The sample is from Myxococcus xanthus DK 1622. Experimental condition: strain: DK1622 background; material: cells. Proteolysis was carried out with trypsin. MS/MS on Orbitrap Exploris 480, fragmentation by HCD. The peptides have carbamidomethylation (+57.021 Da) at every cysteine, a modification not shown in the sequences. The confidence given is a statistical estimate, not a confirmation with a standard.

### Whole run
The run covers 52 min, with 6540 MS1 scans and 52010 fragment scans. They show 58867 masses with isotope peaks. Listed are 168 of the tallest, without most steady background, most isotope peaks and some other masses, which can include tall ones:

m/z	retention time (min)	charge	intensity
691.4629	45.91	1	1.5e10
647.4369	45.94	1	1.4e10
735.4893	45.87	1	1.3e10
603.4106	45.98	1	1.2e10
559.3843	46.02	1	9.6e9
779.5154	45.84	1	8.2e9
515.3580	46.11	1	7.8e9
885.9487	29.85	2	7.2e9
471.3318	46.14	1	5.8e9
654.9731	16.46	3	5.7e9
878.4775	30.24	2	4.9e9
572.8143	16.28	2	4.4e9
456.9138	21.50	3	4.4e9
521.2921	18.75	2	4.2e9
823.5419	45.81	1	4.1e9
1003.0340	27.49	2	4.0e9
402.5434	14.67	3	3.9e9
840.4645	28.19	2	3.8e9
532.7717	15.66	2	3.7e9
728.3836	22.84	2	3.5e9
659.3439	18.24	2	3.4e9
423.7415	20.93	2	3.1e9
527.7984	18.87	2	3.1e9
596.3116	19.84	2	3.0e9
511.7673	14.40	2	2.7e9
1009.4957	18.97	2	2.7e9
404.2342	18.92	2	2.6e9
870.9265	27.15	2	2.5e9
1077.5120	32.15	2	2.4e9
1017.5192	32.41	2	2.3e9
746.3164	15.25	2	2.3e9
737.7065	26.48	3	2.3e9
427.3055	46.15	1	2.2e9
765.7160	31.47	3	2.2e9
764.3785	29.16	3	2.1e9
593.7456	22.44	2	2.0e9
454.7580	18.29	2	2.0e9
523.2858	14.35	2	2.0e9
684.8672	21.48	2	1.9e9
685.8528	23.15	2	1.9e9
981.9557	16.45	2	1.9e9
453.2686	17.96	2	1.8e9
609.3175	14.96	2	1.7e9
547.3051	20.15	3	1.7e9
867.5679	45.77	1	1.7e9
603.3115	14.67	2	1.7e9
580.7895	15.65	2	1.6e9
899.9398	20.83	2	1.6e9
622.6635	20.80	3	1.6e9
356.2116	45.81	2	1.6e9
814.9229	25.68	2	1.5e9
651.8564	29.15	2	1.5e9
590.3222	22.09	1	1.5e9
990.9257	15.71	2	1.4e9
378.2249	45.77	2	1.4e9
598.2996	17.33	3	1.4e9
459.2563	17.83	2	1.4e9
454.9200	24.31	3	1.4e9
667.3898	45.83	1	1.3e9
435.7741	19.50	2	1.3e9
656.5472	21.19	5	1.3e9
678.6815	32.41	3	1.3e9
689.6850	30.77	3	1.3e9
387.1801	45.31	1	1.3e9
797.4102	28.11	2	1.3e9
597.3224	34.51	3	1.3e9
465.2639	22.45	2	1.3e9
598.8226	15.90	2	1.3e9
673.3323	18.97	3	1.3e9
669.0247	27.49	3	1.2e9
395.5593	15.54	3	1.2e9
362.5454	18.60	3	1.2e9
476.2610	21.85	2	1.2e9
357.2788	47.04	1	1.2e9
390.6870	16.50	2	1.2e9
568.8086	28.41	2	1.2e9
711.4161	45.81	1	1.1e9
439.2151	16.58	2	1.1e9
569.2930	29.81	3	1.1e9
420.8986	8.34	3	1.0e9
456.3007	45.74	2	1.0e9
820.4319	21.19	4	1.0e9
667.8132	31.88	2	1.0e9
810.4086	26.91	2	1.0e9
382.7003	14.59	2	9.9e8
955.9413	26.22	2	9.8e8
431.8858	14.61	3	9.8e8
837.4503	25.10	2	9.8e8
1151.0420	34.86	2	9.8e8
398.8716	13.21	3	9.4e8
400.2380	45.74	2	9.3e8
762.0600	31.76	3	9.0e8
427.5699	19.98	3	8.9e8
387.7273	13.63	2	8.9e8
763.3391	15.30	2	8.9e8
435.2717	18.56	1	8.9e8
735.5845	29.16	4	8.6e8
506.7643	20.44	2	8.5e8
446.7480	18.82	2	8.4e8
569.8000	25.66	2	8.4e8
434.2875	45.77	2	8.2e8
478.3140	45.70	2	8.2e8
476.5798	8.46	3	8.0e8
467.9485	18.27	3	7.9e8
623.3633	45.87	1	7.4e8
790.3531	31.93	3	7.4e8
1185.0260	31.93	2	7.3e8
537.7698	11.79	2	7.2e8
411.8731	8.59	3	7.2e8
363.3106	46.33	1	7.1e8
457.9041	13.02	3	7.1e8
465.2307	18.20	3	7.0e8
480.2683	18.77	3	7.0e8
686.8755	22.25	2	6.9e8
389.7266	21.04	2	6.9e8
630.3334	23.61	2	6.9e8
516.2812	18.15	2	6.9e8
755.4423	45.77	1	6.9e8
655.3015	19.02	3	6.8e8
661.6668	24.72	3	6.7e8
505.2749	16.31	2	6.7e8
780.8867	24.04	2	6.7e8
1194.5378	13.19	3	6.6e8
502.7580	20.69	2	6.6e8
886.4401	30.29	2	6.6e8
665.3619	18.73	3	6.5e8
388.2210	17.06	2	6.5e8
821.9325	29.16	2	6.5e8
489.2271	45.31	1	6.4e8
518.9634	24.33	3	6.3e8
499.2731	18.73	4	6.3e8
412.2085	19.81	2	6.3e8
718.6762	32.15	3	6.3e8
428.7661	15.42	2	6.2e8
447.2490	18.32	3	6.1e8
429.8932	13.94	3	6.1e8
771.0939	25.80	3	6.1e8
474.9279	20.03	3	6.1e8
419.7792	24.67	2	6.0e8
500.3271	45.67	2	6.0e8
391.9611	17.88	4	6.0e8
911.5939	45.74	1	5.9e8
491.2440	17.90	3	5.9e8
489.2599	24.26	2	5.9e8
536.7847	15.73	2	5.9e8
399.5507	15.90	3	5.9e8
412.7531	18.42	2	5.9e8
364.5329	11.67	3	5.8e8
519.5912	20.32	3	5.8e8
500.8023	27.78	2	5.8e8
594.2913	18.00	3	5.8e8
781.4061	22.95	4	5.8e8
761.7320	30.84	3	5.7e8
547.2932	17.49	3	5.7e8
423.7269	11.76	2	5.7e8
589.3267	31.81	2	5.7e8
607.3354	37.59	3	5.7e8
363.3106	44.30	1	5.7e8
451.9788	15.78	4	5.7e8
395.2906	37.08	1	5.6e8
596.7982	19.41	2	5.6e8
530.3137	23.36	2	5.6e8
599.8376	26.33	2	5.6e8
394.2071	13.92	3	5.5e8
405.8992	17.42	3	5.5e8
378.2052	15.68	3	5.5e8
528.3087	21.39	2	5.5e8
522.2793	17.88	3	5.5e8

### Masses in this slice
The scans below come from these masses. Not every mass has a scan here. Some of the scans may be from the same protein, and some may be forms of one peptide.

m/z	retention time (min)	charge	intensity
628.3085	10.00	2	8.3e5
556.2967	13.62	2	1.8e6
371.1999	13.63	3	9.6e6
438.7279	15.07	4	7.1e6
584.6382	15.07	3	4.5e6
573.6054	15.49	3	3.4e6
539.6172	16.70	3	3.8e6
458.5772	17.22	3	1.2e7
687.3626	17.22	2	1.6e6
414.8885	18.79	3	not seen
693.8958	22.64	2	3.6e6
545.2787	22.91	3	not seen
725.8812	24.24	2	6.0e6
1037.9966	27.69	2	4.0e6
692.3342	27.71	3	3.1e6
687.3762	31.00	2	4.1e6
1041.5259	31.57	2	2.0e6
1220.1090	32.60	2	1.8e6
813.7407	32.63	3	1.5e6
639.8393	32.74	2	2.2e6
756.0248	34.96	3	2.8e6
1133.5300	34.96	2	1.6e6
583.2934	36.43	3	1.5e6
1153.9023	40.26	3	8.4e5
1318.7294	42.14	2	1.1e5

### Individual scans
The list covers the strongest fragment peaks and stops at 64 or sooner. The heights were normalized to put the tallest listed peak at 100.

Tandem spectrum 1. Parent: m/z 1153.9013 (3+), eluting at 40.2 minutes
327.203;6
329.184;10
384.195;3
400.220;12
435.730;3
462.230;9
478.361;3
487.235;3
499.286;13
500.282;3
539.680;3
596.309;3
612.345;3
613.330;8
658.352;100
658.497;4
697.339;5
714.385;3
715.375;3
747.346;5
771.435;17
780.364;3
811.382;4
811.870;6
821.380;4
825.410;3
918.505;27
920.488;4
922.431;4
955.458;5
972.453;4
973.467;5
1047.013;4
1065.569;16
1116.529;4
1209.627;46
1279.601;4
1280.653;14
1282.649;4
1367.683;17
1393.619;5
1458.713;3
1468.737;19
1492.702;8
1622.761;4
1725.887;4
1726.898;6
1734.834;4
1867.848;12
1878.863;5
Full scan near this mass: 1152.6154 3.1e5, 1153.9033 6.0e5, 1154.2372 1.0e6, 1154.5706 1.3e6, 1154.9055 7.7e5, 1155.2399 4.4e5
Matched peaks:
m/z 658.352: y(6)
m/z 1209.627: y(11)
m/z 918.505: y(8)
m/z 1468.737: y(14)
m/z 771.435: y(7)
m/z 1367.683: y(13)
m/z 1065.569: y(9)
m/z 1280.653: y(12)
m/z 499.286: b(5)
m/z 400.220: b(4)
m/z 329.184: b(3)
m/z 462.230: y(4)
m/z 613.330: b(6)
m/z 1492.702: b(14)
m/z 1726.898: y(17) isotope
m/z 697.339: b(7)-NH3
m/z 1393.619: b(13)
m/z 1878.863: b(18)
m/z 1734.834: b(16)
m/z 1279.601: b(12)
m/z 1725.887: y(17)
m/z 1116.529: b(11)
m/z 972.453: b(9)
m/z 596.309: b(6)-NH3
m/z 714.385: b(7)
m/z 825.410: b(8)-H2O
Best hit: TNLAVNTEEGSYNVELGSLTSAGSFFIPVTADR (confidence 99%)

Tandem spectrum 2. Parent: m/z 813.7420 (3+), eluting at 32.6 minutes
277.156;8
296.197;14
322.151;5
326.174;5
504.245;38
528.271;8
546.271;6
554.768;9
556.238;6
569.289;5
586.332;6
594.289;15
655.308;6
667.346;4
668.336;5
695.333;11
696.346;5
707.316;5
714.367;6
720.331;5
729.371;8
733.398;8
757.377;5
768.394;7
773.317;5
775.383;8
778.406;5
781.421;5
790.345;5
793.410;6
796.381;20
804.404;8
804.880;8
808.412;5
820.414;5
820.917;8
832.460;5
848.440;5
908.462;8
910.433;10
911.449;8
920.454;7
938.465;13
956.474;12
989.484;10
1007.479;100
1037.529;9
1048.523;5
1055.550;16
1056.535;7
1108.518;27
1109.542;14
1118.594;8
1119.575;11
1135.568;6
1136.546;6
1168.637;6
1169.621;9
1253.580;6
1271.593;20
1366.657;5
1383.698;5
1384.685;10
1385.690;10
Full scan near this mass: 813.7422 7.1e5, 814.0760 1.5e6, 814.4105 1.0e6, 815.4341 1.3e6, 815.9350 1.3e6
Matched peaks:
m/z 1007.479: y(10)
m/z 504.245: y(10)^2+
m/z 1108.518: y(11)
m/z 1271.593: y(12)
m/z 796.381: y(8)
m/z 1055.550: b(10)
m/z 594.289: y(6)
m/z 296.197: b(3)-H2O
m/z 938.465: b(9)-H2O
m/z 956.474: b(9)
m/z 695.333: y(7)
m/z 1385.690: y(13) isotope
m/z 989.484: y(10)-H2O
m/z 1384.685: y(13)
m/z 910.433: y(9)
m/z 554.768: y(11)^2+
m/z 1037.529: b(10)-H2O
m/z 775.383: b(8)-H2O
m/z 277.156: internal-LY
m/z 1168.637: b(11)
m/z 793.410: b(8)
m/z 1253.580: y(12)-H2O
m/z 1366.657: y(13)-H2O
Best hit: VTLSTGYAYVLYTPNTTGGFDAK (confidence 90%)

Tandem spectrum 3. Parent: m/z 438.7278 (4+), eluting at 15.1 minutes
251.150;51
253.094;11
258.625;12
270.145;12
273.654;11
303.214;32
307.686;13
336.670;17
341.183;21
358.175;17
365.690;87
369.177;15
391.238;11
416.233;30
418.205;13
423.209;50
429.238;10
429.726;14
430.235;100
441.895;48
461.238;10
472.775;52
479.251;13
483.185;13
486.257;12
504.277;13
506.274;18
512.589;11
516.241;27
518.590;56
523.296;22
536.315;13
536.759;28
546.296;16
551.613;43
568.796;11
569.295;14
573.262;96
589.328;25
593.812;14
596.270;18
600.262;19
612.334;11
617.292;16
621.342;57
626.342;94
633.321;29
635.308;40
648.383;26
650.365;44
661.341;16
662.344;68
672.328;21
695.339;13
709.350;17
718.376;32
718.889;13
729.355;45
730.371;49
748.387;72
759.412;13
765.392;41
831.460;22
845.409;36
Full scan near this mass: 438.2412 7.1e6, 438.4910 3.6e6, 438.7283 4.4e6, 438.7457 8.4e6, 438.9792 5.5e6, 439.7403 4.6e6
Matched peaks:
m/z 662.344: y(12)^2+
m/z 518.590: y(14)^3+
m/z 423.209: y(8)^2+
m/z 441.895: y(12)^3+
m/z 551.613: y(15)^3+
m/z 845.409: y(8)
m/z 546.296: y(5)
m/z 593.812: y(11)^2+
m/z 418.205: y(4)
m/z 273.654: y(5)^2+
m/z 429.238: b(4)
Best hit: VVTEHDILPSDKGDAR (confidence 90%)

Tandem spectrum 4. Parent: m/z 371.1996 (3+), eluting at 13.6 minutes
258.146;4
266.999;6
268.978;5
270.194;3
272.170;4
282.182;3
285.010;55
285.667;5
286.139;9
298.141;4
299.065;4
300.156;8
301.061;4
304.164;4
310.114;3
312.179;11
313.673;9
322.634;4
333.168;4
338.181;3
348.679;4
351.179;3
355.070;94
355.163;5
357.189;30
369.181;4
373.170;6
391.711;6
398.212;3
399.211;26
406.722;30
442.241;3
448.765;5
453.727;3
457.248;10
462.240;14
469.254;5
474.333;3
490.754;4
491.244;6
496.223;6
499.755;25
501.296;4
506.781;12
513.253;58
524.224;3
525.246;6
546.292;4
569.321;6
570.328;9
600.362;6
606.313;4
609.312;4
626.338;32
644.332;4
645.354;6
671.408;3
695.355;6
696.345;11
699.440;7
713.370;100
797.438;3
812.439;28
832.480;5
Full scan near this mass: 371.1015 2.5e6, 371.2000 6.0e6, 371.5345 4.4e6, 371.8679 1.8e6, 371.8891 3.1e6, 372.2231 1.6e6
Matched peaks:
m/z 513.253: y(4)
m/z 626.338: y(5)
m/z 357.189: y(6)^2+
m/z 406.722: y(7)^2+
m/z 812.439: y(7)
m/z 399.211: y(3)
m/z 499.755: y(9)^2+
m/z 462.240: y(8)-H2O^2+
m/z 312.179: y(2)
m/z 286.139: internal-GEV
m/z 313.673: y(5)^2+
m/z 300.156: b(3)
m/z 373.170: internal-GEVS
m/z 496.223: y(4)-NH3
m/z 491.244: y(9)-NH3^2+
m/z 695.355: y(6)-H2O
m/z 490.754: y(9)-H2O^2+
m/z 609.312: y(5)-NH3
m/z 348.679: y(6)-NH3^2+
m/z 398.212: y(7)-NH3^2+
Best hit: LGEVSLNSHR (confidence 99%)

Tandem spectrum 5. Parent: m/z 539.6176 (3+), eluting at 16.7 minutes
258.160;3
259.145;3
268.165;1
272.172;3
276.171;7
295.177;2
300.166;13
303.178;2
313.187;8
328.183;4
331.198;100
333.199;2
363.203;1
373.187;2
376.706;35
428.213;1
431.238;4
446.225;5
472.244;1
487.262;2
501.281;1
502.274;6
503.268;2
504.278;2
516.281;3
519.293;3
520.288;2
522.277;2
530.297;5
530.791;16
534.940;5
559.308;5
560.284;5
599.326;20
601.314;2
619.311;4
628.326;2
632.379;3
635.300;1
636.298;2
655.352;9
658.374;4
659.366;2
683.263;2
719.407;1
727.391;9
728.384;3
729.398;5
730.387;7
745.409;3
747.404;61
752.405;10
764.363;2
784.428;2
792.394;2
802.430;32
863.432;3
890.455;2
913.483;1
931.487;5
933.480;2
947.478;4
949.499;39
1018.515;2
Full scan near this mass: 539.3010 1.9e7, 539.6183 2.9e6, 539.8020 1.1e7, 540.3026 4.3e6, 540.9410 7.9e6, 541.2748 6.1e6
Matched peaks:
m/z 599.326: y(6)
m/z 300.166: y(6)^2+
m/z 727.391: b(7)
m/z 502.274: y(5)
m/z 947.478: b(9)
m/z 431.238: y(4)
m/z 1018.515: b(10)
m/z 890.455: b(8)
m/z 303.178: y(3)
Best hit: VGDKVDLYGAPAQGAR (confidence 90%)
Further peaks fit a co-eluting peptide: KFGSVLDPSK (2+), giving b(2) 276.171, y(3) 331.198, y(4) 446.225, b(5) 519.293, y(5) 559.308, b(6) 632.379, y(6) 658.374, y(7) 745.409, b(7) 747.404, y(8) 802.430, b(9) 931.487, y(9) 949.499

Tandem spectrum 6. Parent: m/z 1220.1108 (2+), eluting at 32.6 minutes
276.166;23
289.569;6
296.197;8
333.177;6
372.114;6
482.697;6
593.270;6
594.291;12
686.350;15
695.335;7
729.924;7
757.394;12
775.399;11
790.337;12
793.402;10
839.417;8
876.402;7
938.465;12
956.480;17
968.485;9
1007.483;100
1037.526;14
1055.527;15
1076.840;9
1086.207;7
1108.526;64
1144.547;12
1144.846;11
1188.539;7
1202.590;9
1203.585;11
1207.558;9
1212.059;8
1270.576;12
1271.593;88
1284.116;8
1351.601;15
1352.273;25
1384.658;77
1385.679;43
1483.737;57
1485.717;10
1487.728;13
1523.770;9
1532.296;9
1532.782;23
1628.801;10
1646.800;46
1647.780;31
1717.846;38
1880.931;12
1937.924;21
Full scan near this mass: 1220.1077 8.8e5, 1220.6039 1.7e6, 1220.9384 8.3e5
Same neutral mass as scan 2, in a different charge state and at about the same time. Recurring here: scan 2's b(9), b(10), y(6), y(7), y(10), y(11), y(12) and y(13).
Matched peaks:
m/z 1007.483: y(10)
m/z 1271.593: y(12)
m/z 1384.658: y(13)
m/z 1108.526: y(11)
m/z 1483.737: y(14)
m/z 1646.800: y(15)
m/z 1717.846: y(16)
m/z 1937.924: y(18)
m/z 956.480: b(9)
m/z 1055.527: b(10)
m/z 1037.526: b(10)-H2O
m/z 1880.931: y(17)
m/z 938.465: b(9)-H2O
m/z 594.291: y(6)
m/z 775.399: b(8)-H2O
m/z 793.402: b(8)
m/z 1628.801: y(15)-H2O
m/z 296.197: b(3)-H2O
m/z 695.335: y(7)
m/z 333.177: y(3)
Best hit: VTLSTGYAYVLYTPNTTGGFDAK (confidence 99%)

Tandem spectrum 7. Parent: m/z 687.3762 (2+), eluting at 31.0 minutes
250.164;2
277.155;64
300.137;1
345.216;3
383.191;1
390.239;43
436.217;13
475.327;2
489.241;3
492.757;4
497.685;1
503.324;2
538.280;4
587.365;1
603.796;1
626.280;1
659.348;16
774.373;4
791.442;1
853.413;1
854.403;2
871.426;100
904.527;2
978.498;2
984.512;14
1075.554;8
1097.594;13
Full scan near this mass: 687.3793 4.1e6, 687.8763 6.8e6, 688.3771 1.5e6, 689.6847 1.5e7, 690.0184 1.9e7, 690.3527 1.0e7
Matched peaks:
m/z 871.426: y(9)
m/z 277.155: b(2)
m/z 390.239: b(3)
m/z 659.348: y(7)
m/z 984.512: y(10)
m/z 1097.594: y(11)
m/z 436.217: y(9)^2+
m/z 774.373: y(8)
m/z 492.757: y(10)^2+
m/z 489.241: y(5)
m/z 503.324: b(4)
m/z 475.327: a(4)
m/z 854.403: y(9)-NH3
m/z 853.413: y(9)-H2O
m/z 383.191: internal-LPDG
Best hit: IYLLPDGLGADAR (confidence 99%)

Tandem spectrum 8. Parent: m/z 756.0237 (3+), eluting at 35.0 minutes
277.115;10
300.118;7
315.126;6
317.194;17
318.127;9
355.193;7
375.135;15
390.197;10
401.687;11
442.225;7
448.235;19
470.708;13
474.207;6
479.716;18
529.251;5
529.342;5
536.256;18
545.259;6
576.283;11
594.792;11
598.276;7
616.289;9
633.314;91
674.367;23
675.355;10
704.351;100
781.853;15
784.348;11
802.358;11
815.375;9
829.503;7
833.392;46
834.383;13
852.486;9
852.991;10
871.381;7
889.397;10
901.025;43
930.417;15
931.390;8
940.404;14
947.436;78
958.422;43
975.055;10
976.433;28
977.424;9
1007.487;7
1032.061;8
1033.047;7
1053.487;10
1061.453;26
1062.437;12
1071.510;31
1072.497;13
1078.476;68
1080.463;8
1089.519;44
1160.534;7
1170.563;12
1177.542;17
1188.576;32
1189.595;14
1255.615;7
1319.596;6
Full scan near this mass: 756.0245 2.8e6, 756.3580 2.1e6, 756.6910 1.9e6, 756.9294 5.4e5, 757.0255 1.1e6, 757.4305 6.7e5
Matched peaks:
m/z 704.351: y(7)
m/z 633.314: y(6)
m/z 947.436: y(9)
m/z 1078.476: y(10)
m/z 833.392: y(8)
m/z 1089.519: b(11)
m/z 958.422: b(10)-H2O
m/z 1188.576: b(12)
m/z 1071.510: b(11)-H2O
m/z 976.433: b(10)
m/z 1061.453: y(10)-NH3
m/z 448.235: y(4)
m/z 1177.542: y(11)
m/z 317.194: y(3)
m/z 930.417: y(9)-NH3
m/z 375.135: internal-MNE
m/z 1170.563: b(12)-H2O
m/z 576.283: y(5)
m/z 802.358: b(8)
m/z 784.348: b(8)-H2O
m/z 889.397: b(9)
m/z 616.289: b(7)
m/z 815.375: y(8)-H2O
m/z 871.381: b(9)-H2O
m/z 598.276: b(7)-H2O
m/z 1160.534: y(11)-NH3
m/z 442.225: b(5)
m/z 355.193: b(4)
m/z 315.126: internal-NEA
m/z 529.251: b(6)
Best hit: SPLGSSSWSSLVMNEAGQMAAR (confidence 99%)

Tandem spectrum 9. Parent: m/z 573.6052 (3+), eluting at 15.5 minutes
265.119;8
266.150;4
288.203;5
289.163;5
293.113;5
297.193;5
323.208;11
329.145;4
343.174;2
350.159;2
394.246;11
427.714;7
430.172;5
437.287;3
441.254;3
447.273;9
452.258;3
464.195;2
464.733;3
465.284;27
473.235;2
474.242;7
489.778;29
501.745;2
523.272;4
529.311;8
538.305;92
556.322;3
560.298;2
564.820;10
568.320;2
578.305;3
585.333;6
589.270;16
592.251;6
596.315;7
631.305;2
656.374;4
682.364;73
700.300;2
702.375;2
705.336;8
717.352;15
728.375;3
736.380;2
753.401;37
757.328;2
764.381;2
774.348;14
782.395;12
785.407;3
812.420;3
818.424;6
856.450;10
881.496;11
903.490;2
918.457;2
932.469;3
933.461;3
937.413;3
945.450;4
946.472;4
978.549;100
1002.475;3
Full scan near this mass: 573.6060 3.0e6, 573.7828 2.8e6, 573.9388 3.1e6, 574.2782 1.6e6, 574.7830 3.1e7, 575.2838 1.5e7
Matched peaks:
m/z 589.270: y(6)
m/z 774.348: y(8)
m/z 782.395: b(7)
m/z 596.315: b(6)
m/z 289.163: y(3)
m/z 945.450: b(8)
m/z 937.413: y(9)
m/z 578.305: b(6)-H2O
m/z 1002.475: b(9)
m/z 700.300: y(7)-NH3
m/z 350.159: y(7)-H2O^2+
m/z 757.328: y(8)-NH3
m/z 473.235: b(8)^2+
m/z 501.745: b(9)^2+
m/z 568.320: a(6)
m/z 343.174: b(3)
m/z 764.381: b(7)-H2O
Best hit: EGRPGVWYGQNGEGGR (confidence 90%)
Further peaks fit a co-eluting peptide: AEQLLQECR (2+), giving b(3) 329.145, y(3) 464.195, y(4) 592.251, y(5) 705.336, b(7) 812.420, y(6) 818.424

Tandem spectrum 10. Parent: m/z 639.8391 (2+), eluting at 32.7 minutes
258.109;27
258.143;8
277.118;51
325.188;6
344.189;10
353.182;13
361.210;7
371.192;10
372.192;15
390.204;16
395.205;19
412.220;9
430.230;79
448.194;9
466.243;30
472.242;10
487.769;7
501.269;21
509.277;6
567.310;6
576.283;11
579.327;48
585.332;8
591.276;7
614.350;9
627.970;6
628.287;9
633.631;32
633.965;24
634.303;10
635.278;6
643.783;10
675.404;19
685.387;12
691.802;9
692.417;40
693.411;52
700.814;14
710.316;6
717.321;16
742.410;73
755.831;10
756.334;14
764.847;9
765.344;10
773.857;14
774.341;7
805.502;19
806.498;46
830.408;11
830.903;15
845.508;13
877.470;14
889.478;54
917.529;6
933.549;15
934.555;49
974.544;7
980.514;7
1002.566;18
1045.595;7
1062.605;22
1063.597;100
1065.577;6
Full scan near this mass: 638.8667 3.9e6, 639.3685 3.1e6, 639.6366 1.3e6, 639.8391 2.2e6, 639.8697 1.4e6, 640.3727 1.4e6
Matched peaks:
m/z 430.230: y(4)
m/z 742.410: y(8)
m/z 889.478: y(9)
m/z 277.118: b(2)
m/z 501.269: y(5)
m/z 1002.566: y(10)
m/z 390.204: b(3)
m/z 372.192: b(3)-H2O
m/z 685.387: y(7)
m/z 576.283: b(5)-H2O
m/z 614.350: y(6)
m/z 412.220: y(4)-H2O
m/z 258.143: y(2)-H2O
Best hit: EFLFGALAPGEK (confidence 99%)
Further peaks fit a co-eluting peptide: TIEQLILAGYR (2+), giving y(3) 395.205, y(4) 466.243, b(4) 472.242, y(5) 579.327, y(8) 933.549

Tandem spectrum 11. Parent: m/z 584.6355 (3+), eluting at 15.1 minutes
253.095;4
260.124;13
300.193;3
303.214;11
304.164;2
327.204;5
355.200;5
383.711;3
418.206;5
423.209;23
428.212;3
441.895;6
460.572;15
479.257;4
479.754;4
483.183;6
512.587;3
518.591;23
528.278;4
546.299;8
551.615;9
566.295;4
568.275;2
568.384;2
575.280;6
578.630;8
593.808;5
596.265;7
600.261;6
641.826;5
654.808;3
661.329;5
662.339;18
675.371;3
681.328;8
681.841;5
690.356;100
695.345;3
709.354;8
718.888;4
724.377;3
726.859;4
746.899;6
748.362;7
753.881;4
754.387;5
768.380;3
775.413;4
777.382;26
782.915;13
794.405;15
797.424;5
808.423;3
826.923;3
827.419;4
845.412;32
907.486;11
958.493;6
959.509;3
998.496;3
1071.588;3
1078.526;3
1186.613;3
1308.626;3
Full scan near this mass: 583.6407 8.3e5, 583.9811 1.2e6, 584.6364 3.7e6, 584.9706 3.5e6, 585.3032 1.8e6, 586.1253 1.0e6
The same neutral mass as scan 3, in a different charge state and at about the same time. Recurring here: that scan's y(4), y(5), y(8), y(8)^2+, y(11)^2+, y(12)^2+, y(14)^3+ and y(15)^3+.
Matched peaks:
m/z 845.412: y(8)
m/z 777.382: y(14)^2+
m/z 423.209: y(8)^2+
m/z 518.591: y(14)^3+
m/z 662.339: y(12)^2+
m/z 794.405: b(7)
m/z 907.486: b(8)
m/z 551.615: y(15)^3+
m/z 546.299: y(5)
m/z 578.630: precursor-H2O^3+
m/z 681.328: b(6)
m/z 748.362: y(7)
m/z 958.493: y(9)
m/z 483.183: internal-TEHD
m/z 600.261: internal-PSDKGD
m/z 661.329: y(6)
m/z 418.206: y(4)
m/z 593.808: y(11)^2+
m/z 754.387: b(14)^2+ isotope
m/z 726.859: y(13)^2+
m/z 827.419: y(15)^2+ isotope
m/z 753.881: b(14)^2+
m/z 566.295: b(5)
m/z 479.754: y(9)^2+
m/z 826.923: y(15)^2+
m/z 1186.613: y(11)
m/z 1071.588: y(10)
m/z 768.380: y(14)-H2O^2+
m/z 428.212: internal-PSDK
m/z 300.193: b(3)
Best hit: VVTEHDILPSDKGDAR (confidence 99%)

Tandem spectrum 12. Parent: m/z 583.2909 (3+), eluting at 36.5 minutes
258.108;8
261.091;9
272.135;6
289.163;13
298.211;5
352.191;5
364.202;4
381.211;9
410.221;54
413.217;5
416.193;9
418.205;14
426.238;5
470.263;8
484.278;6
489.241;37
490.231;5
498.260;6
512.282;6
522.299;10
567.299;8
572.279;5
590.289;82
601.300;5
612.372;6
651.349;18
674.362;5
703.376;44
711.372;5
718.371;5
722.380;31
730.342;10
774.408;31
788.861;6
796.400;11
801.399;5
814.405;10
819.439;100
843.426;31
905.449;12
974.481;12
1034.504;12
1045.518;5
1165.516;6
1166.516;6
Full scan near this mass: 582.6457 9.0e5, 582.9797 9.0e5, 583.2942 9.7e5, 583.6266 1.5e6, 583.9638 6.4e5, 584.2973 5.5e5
Matched peaks:
m/z 590.289: y(5)
m/z 703.376: y(6)
m/z 489.241: y(4)
m/z 774.408: y(7)
m/z 843.426: b(8)
m/z 418.205: y(3)
m/z 289.163: y(2)
m/z 974.481: b(9)
m/z 905.449: y(8)
m/z 1034.504: y(9)
m/z 261.091: internal-ME
m/z 258.108: internal-AGE
m/z 1166.516: y(10) isotope
m/z 1165.516: y(10)
m/z 272.135: y(2)-NH3
m/z 484.278: b(5)
m/z 1045.518: b(10)
m/z 572.279: y(5)-H2O
m/z 352.191: y(6)^2+
m/z 298.211: b(3)
Best hit: ILAGEVMEMALTAENR (confidence 90%)
Further peaks fit a co-eluting peptide: TQWPTLSLPAETFVR (3+), giving b(3) 416.193, y(5) 651.349, y(6) 722.380, y(7) 819.439

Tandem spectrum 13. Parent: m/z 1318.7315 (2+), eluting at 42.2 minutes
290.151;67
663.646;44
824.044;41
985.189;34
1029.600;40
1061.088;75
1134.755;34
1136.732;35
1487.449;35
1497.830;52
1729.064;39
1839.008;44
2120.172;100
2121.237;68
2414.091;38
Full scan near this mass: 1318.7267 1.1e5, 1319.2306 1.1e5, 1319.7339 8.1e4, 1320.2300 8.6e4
Matched peaks:
m/z 2120.172: y(21)
m/z 290.151: b(3)
m/z 1497.830: y(15)
m/z 1839.008: y(18)
Best hit: FAAVQPAINNLGQVAIQATLLEAAGR (confidence 60%) / something else (confidence 40%)

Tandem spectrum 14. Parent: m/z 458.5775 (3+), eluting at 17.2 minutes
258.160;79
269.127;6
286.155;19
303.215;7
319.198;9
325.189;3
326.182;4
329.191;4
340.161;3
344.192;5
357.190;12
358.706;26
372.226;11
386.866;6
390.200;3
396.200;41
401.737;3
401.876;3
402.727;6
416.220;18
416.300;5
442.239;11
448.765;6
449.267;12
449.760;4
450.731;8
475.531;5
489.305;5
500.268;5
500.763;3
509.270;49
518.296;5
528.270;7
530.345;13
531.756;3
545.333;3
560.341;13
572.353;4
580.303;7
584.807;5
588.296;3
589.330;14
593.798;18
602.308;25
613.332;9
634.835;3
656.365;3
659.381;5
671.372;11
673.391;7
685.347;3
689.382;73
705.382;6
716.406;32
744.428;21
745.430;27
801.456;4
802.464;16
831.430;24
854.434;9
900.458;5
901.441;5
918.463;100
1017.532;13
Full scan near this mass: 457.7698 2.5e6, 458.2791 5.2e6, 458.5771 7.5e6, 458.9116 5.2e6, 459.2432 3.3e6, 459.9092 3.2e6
Matched peaks:
m/z 918.463: y(8)
m/z 258.160: internal-VW-CO
m/z 509.270: y(9)^2+
m/z 716.406: y(6)
m/z 358.706: y(6)^2+
m/z 602.308: y(10)^2+
m/z 831.430: y(7)
m/z 286.155: internal-VW
m/z 416.220: y(7)^2+
m/z 593.798: y(10)-NH3^2+
m/z 1017.532: y(9)
m/z 530.345: y(4)
m/z 357.190: b(3)
m/z 450.731: y(8)-H2O^2+
m/z 303.215: y(2)
m/z 500.268: y(9)-H2O^2+
m/z 659.381: y(5)
m/z 901.441: y(8)-NH3
m/z 900.458: y(8)-H2O
m/z 416.300: y(3)
m/z 329.191: a(3)
m/z 401.876: y(10)^3+
m/z 500.763: y(9)-NH3^2+
Best hit: AVWVSDGENLKR (confidence 99%)

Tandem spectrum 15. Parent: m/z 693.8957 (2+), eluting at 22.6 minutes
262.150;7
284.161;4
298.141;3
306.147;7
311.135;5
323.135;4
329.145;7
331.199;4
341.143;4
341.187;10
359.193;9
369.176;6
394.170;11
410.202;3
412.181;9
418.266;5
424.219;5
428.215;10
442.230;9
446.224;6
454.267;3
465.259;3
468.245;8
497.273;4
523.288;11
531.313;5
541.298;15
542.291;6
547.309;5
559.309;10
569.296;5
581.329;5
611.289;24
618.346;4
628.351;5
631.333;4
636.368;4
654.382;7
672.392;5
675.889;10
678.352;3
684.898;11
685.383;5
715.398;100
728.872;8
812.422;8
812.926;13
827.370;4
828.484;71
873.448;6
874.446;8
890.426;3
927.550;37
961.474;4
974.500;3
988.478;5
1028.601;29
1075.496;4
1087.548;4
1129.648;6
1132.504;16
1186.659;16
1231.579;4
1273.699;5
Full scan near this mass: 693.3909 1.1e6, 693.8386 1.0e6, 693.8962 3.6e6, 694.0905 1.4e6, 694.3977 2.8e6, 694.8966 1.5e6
Matched peaks:
m/z 715.398: y(7)
m/z 828.484: y(8)
m/z 927.550: y(9)
m/z 1028.601: y(10)
m/z 1186.659: y(12)
m/z 541.298: b(6)-H2O
m/z 559.309: b(6)
m/z 359.193: b(4)
m/z 442.230: b(5)-H2O
m/z 468.245: internal-PAEAV
m/z 654.382: b(7)-H2O
m/z 369.176: internal-PAEA
m/z 1129.648: y(11)
m/z 418.266: y(4)
m/z 531.313: a(6)
m/z 1273.699: y(13)
m/z 547.309: y(5)
m/z 685.383: precursor-NH3^2+
m/z 672.392: b(7)
m/z 628.351: y(13)-H2O^2+
m/z 569.296: internal-PAEAVT
m/z 618.346: y(6)
m/z 331.199: a(4)
m/z 298.141: internal-PAE
Best hit: LSGTTVLPAEAVTK (confidence 99%)

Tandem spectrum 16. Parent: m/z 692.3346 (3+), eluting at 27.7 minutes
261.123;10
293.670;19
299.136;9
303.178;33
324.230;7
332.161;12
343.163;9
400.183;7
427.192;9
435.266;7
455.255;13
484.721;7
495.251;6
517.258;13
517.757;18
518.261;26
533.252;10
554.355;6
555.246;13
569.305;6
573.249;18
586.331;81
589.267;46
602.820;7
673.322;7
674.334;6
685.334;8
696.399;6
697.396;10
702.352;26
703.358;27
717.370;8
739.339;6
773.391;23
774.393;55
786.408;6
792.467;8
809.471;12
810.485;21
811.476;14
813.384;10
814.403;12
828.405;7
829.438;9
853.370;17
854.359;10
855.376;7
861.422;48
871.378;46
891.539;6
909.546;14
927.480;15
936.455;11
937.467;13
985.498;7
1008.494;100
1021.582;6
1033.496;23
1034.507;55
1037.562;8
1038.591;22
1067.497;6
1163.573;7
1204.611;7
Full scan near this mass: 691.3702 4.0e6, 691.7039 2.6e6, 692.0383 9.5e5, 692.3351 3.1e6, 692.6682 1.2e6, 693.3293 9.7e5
Matched peaks:
m/z 1008.494: y(9)
m/z 586.331: y(5)
m/z 774.393: y(7)
m/z 861.422: y(8)
m/z 871.378: b(8)
m/z 703.358: y(13)^2+
m/z 293.670: y(5)^2+
m/z 573.249: b(5)
m/z 853.370: b(8)-H2O
m/z 555.246: b(5)-H2O
m/z 854.359: b(8)-NH3
m/z 299.136: internal-PSN
m/z 343.163: b(3)
m/z 717.370: y(6)
m/z 602.820: y(11)^2+
m/z 1204.611: y(11)
m/z 400.183: internal-TPSN
m/z 1067.497: b(10)
m/z 569.305: y(5)-NH3
m/z 739.339: b(7)-H2O
Best hit: VDQETPSNPVFSGMPSINR (confidence 99%)

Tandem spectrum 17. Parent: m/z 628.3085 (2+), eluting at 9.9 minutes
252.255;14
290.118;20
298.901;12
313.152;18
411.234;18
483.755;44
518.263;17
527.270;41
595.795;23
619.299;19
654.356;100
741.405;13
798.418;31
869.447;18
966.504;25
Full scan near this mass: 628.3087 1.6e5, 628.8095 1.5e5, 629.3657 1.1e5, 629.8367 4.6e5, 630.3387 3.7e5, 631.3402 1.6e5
Matched peaks:
m/z 654.356: y(6)
m/z 483.755: y(10)^2+
m/z 527.270: y(11)^2+
m/z 798.418: y(8)
m/z 966.504: y(10)
m/z 290.118: b(3)
m/z 619.299: precursor-H2O^2+
m/z 869.447: y(9)
m/z 313.152: internal-SPAG
m/z 411.234: internal-PANK
m/z 518.263: y(11)-H2O^2+
Best hit: MASPAGSPANKPQ (confidence 90%)

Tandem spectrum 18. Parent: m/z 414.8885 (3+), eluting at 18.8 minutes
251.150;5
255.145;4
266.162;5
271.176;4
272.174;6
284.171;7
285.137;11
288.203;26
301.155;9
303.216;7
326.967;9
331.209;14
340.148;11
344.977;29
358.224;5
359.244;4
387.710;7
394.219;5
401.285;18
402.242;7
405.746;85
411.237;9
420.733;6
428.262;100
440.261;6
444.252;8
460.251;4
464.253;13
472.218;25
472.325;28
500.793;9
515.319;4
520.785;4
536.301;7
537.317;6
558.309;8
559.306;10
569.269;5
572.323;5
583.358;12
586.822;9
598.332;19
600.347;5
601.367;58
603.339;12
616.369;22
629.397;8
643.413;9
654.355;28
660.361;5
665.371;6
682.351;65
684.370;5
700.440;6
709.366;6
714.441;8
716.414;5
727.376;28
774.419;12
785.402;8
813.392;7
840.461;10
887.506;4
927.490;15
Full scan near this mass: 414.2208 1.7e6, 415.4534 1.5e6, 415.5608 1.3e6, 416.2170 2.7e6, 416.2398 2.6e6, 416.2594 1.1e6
Matched peaks:
m/z 727.376: y(6)
m/z 598.332: y(5)
m/z 927.490: y(8)
m/z 464.253: y(8)^2+
m/z 840.461: y(7)
m/z 284.171: y(2)
m/z 709.366: y(6)-H2O
m/z 420.733: y(7)^2+
m/z 394.219: y(3)-H2O
m/z 266.162: y(2)-H2O
m/z 520.785: y(9)^2+
Best hit: AMISIESVQHK (confidence 90%)
Further peaks fit a co-eluting peptide: DREAPLMPGVR (3+), giving y(3) 331.209, y(4) 428.262, b(4) 472.218, y(5) 559.306, b(5) 569.269, b(6) 682.351, b(7) 813.392

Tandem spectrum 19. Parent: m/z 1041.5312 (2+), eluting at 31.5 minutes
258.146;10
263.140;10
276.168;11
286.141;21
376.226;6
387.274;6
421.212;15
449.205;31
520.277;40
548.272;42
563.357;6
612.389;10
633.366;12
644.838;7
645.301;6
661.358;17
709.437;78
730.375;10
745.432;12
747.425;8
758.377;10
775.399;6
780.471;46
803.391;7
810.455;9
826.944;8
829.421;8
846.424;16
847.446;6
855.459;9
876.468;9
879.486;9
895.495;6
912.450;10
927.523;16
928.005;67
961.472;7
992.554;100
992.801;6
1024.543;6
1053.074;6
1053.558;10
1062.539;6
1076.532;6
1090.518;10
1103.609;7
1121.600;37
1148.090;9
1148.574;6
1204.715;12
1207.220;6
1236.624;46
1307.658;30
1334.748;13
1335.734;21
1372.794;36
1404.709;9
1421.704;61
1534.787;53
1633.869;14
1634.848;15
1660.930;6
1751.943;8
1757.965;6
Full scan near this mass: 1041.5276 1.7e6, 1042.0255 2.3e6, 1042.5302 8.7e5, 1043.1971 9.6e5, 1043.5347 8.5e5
Matched peaks:
m/z 992.554: y(9)
m/z 709.437: y(6)
m/z 1421.704: y(13)
m/z 1534.787: y(14)
m/z 780.471: y(7)
m/z 1236.624: y(11)
m/z 548.272: b(5)
m/z 520.277: a(5)
m/z 1121.600: y(10)
m/z 449.205: b(4)
m/z 1307.658: y(12)
m/z 286.141: b(3)
m/z 661.358: b(6)
m/z 421.212: a(4)
m/z 1633.869: y(15)
m/z 633.366: a(6)
m/z 612.389: y(5)
m/z 258.146: a(3)
m/z 1090.518: b(10)
m/z 263.140: internal-YV
m/z 758.377: b(7)-NH3
m/z 829.421: b(8)-NH3
m/z 961.472: b(9)
m/z 775.399: b(7)
m/z 895.495: y(8)
m/z 376.226: internal-IYV
m/z 387.274: y(3)
Best hit: N[+0.9840]GIYVLNADEPDAPPQIVR (confidence 98%)

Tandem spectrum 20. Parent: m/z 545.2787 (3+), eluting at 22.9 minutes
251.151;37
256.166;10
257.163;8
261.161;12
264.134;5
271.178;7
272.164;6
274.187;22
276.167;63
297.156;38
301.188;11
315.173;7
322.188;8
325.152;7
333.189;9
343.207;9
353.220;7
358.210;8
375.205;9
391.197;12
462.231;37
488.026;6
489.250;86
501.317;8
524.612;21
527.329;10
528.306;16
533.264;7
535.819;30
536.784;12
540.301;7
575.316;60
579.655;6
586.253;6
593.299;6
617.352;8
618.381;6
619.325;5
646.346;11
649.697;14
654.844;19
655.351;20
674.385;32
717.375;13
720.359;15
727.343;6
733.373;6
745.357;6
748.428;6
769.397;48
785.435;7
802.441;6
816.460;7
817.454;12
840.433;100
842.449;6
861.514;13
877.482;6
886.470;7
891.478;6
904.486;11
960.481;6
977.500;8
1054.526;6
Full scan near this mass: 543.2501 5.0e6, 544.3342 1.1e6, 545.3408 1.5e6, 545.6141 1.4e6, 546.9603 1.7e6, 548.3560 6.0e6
Matched peaks:
m/z 276.167: y(2)
m/z 575.316: y(5)
m/z 462.231: y(4)
m/z 674.385: y(6)
m/z 391.197: y(3)
m/z 261.161: b(2)
m/z 375.205: b(3)
m/z 745.357: b(7)
m/z 727.343: b(7)-H2O
m/z 586.253: internal-PDGTSQ
m/z 802.441: y(7)
Best hit: IFNPDGTSQVIADTR (confidence 99%)

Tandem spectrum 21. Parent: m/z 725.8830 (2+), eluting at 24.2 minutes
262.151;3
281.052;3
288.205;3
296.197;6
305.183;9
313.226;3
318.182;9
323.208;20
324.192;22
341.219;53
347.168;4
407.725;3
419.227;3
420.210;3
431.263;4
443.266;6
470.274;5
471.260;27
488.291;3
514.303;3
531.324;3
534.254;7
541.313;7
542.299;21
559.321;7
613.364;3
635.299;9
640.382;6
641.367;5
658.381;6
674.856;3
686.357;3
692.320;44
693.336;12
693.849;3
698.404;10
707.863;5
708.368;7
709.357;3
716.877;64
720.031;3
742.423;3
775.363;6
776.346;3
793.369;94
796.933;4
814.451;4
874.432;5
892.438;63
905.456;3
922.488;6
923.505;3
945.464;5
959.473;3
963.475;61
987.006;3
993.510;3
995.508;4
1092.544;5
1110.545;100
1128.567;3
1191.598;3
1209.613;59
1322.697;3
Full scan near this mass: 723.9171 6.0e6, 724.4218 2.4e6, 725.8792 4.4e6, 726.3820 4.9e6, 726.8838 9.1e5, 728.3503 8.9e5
Matched peaks:
m/z 1110.545: y(11)
m/z 793.369: y(8)
m/z 716.877: precursor-H2O^2+
m/z 892.438: y(9)
m/z 963.475: y(10)
m/z 1209.613: y(12)
m/z 341.219: b(3)
m/z 692.320: y(7)
m/z 471.260: b(4)-NH3
m/z 324.192: b(3)-NH3
m/z 542.299: b(5)-NH3
m/z 323.208: b(3)-H2O
m/z 635.299: y(6)
m/z 305.183: y(3)
m/z 318.182: internal-VFA
m/z 541.313: b(5)-H2O
m/z 534.254: y(5)
m/z 559.321: b(5)
m/z 775.363: y(8)-H2O
m/z 640.382: b(6)-H2O
m/z 641.367: b(6)-NH3
m/z 470.274: b(4)-H2O
m/z 945.464: y(10)-H2O
m/z 1092.544: y(11)-H2O
m/z 874.432: y(9)-H2O
m/z 431.263: internal-LVFA
m/z 488.291: b(4)
m/z 420.210: y(4)
m/z 1322.697: y(13)
m/z 1191.598: y(12)-H2O
m/z 419.227: internal-FAVT
m/z 1128.567: b(11)-H2O
m/z 742.423: b(7)-NH3
m/z 313.226: a(3)
m/z 776.346: y(8)-NH3
Best hit: QLVFAVTGTNDASK (confidence 99%)

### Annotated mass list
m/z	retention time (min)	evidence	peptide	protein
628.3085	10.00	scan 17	MASPAGSPANKPQ	Carboxyl-terminal protease family protein (Q1D078)
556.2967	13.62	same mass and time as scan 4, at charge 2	LGEVSLNSHR	MYXO-CTERM domain-containing protein (Q1D177)
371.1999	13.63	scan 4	LGEVSLNSHR	MYXO-CTERM domain-containing protein (Q1D177)
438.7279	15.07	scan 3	VVTEHDILPSDKGDAR	MYXO-CTERM domain-containing protein (Q1D177)
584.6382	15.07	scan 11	VVTEHDILPSDKGDAR	MYXO-CTERM domain-containing protein (Q1D177)
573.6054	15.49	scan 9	EGRPGVWYGQNGEGGR	MYXO-CTERM domain-containing protein (Q1D177) (or a close relative)
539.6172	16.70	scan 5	VGDKVDLYGAPAQGAR	Carboxyl-terminal protease family protein (Q1D078)
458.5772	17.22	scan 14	AVWVSDGENLKR	MYXO-CTERM domain-containing protein (Q1D177)
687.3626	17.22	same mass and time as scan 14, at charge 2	AVWVSDGENLKR	MYXO-CTERM domain-containing protein (Q1D177)
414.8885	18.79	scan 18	AMISIESVQHK	Carboxyl-terminal protease family protein (Q1D078)
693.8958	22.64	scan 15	LSGTTVLPAEAVTK	Carboxyl-terminal protease family protein (Q1D078)
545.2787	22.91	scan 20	IFNPDGTSQVIADTR	MYXO-CTERM domain-containing protein (Q1D177)
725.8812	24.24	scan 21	QLVFAVTGTNDASK	MYXO-CTERM domain-containing protein (Q1D177)
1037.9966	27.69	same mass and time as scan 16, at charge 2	VDQETPSNPVFSGMPSINR	MYXO-CTERM domain-containing protein (Q1D177)
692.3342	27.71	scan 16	VDQETPSNPVFSGMPSINR	MYXO-CTERM domain-containing protein (Q1D177)
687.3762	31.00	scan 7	IYLLPDGLGADAR	MYXO-CTERM domain-containing protein (Q1D177)
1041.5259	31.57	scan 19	N[+0.9840]GIYVLNADEPDAPPQIVR	MYXO-CTERM domain-containing protein (Q1D177)
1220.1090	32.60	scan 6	VTLSTGYAYVLYTPNTTGGFDAK	MYXO-CTERM domain-containing protein (Q1D177)
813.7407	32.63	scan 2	VTLSTGYAYVLYTPNTTGGFDAK	MYXO-CTERM domain-containing protein (Q1D177)
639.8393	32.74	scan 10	EFLFGALAPGEK	Carboxyl-terminal protease family protein (Q1D078)
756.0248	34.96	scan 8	SPLGSSSWSSLVMNEAGQMAAR	MYXO-CTERM domain-containing protein (Q1D177)
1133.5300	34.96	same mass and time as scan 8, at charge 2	SPLGSSSWSSLVMNEAGQMAAR	MYXO-CTERM domain-containing protein (Q1D177)
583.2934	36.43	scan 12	ILAGEVMEMALTAENR	Carboxyl-terminal protease family protein (Q1D078)
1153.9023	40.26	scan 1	TNLAVNTEEGSYNVELGSLTSAGSFFIPVTADR	MYXO-CTERM domain-containing protein (Q1D177)
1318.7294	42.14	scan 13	FAAVQPAINNLGQVAIQATLLEAAGR (uncertain)	MYXO-CTERM domain-containing protein (Q1D177), if the peptide is right

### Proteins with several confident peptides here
- Scans 1, 2, 3, 4, 6, 7, 8, 9, 11, 14, 16, 19, 20 and 21: 12 peptides of MYXO-CTERM domain-containing protein (MXAN_5453, Q1D177). These scans cover residues 95-127, 138-254, 302-316 and 412-458 of its 605 residues. 1 of the peptides could also come from a close relative. Scan 13 may belong here too.
- Scans 5, 10, 12, 15, 17 and 18: 6 peptides of Carboxyl-terminal protease family protein (MXAN_5808, Q1D078). These scans cover residues 280-290, 655-670, 693-704, 882-897, 902-915 and 1060-1072 of its 1072 residues.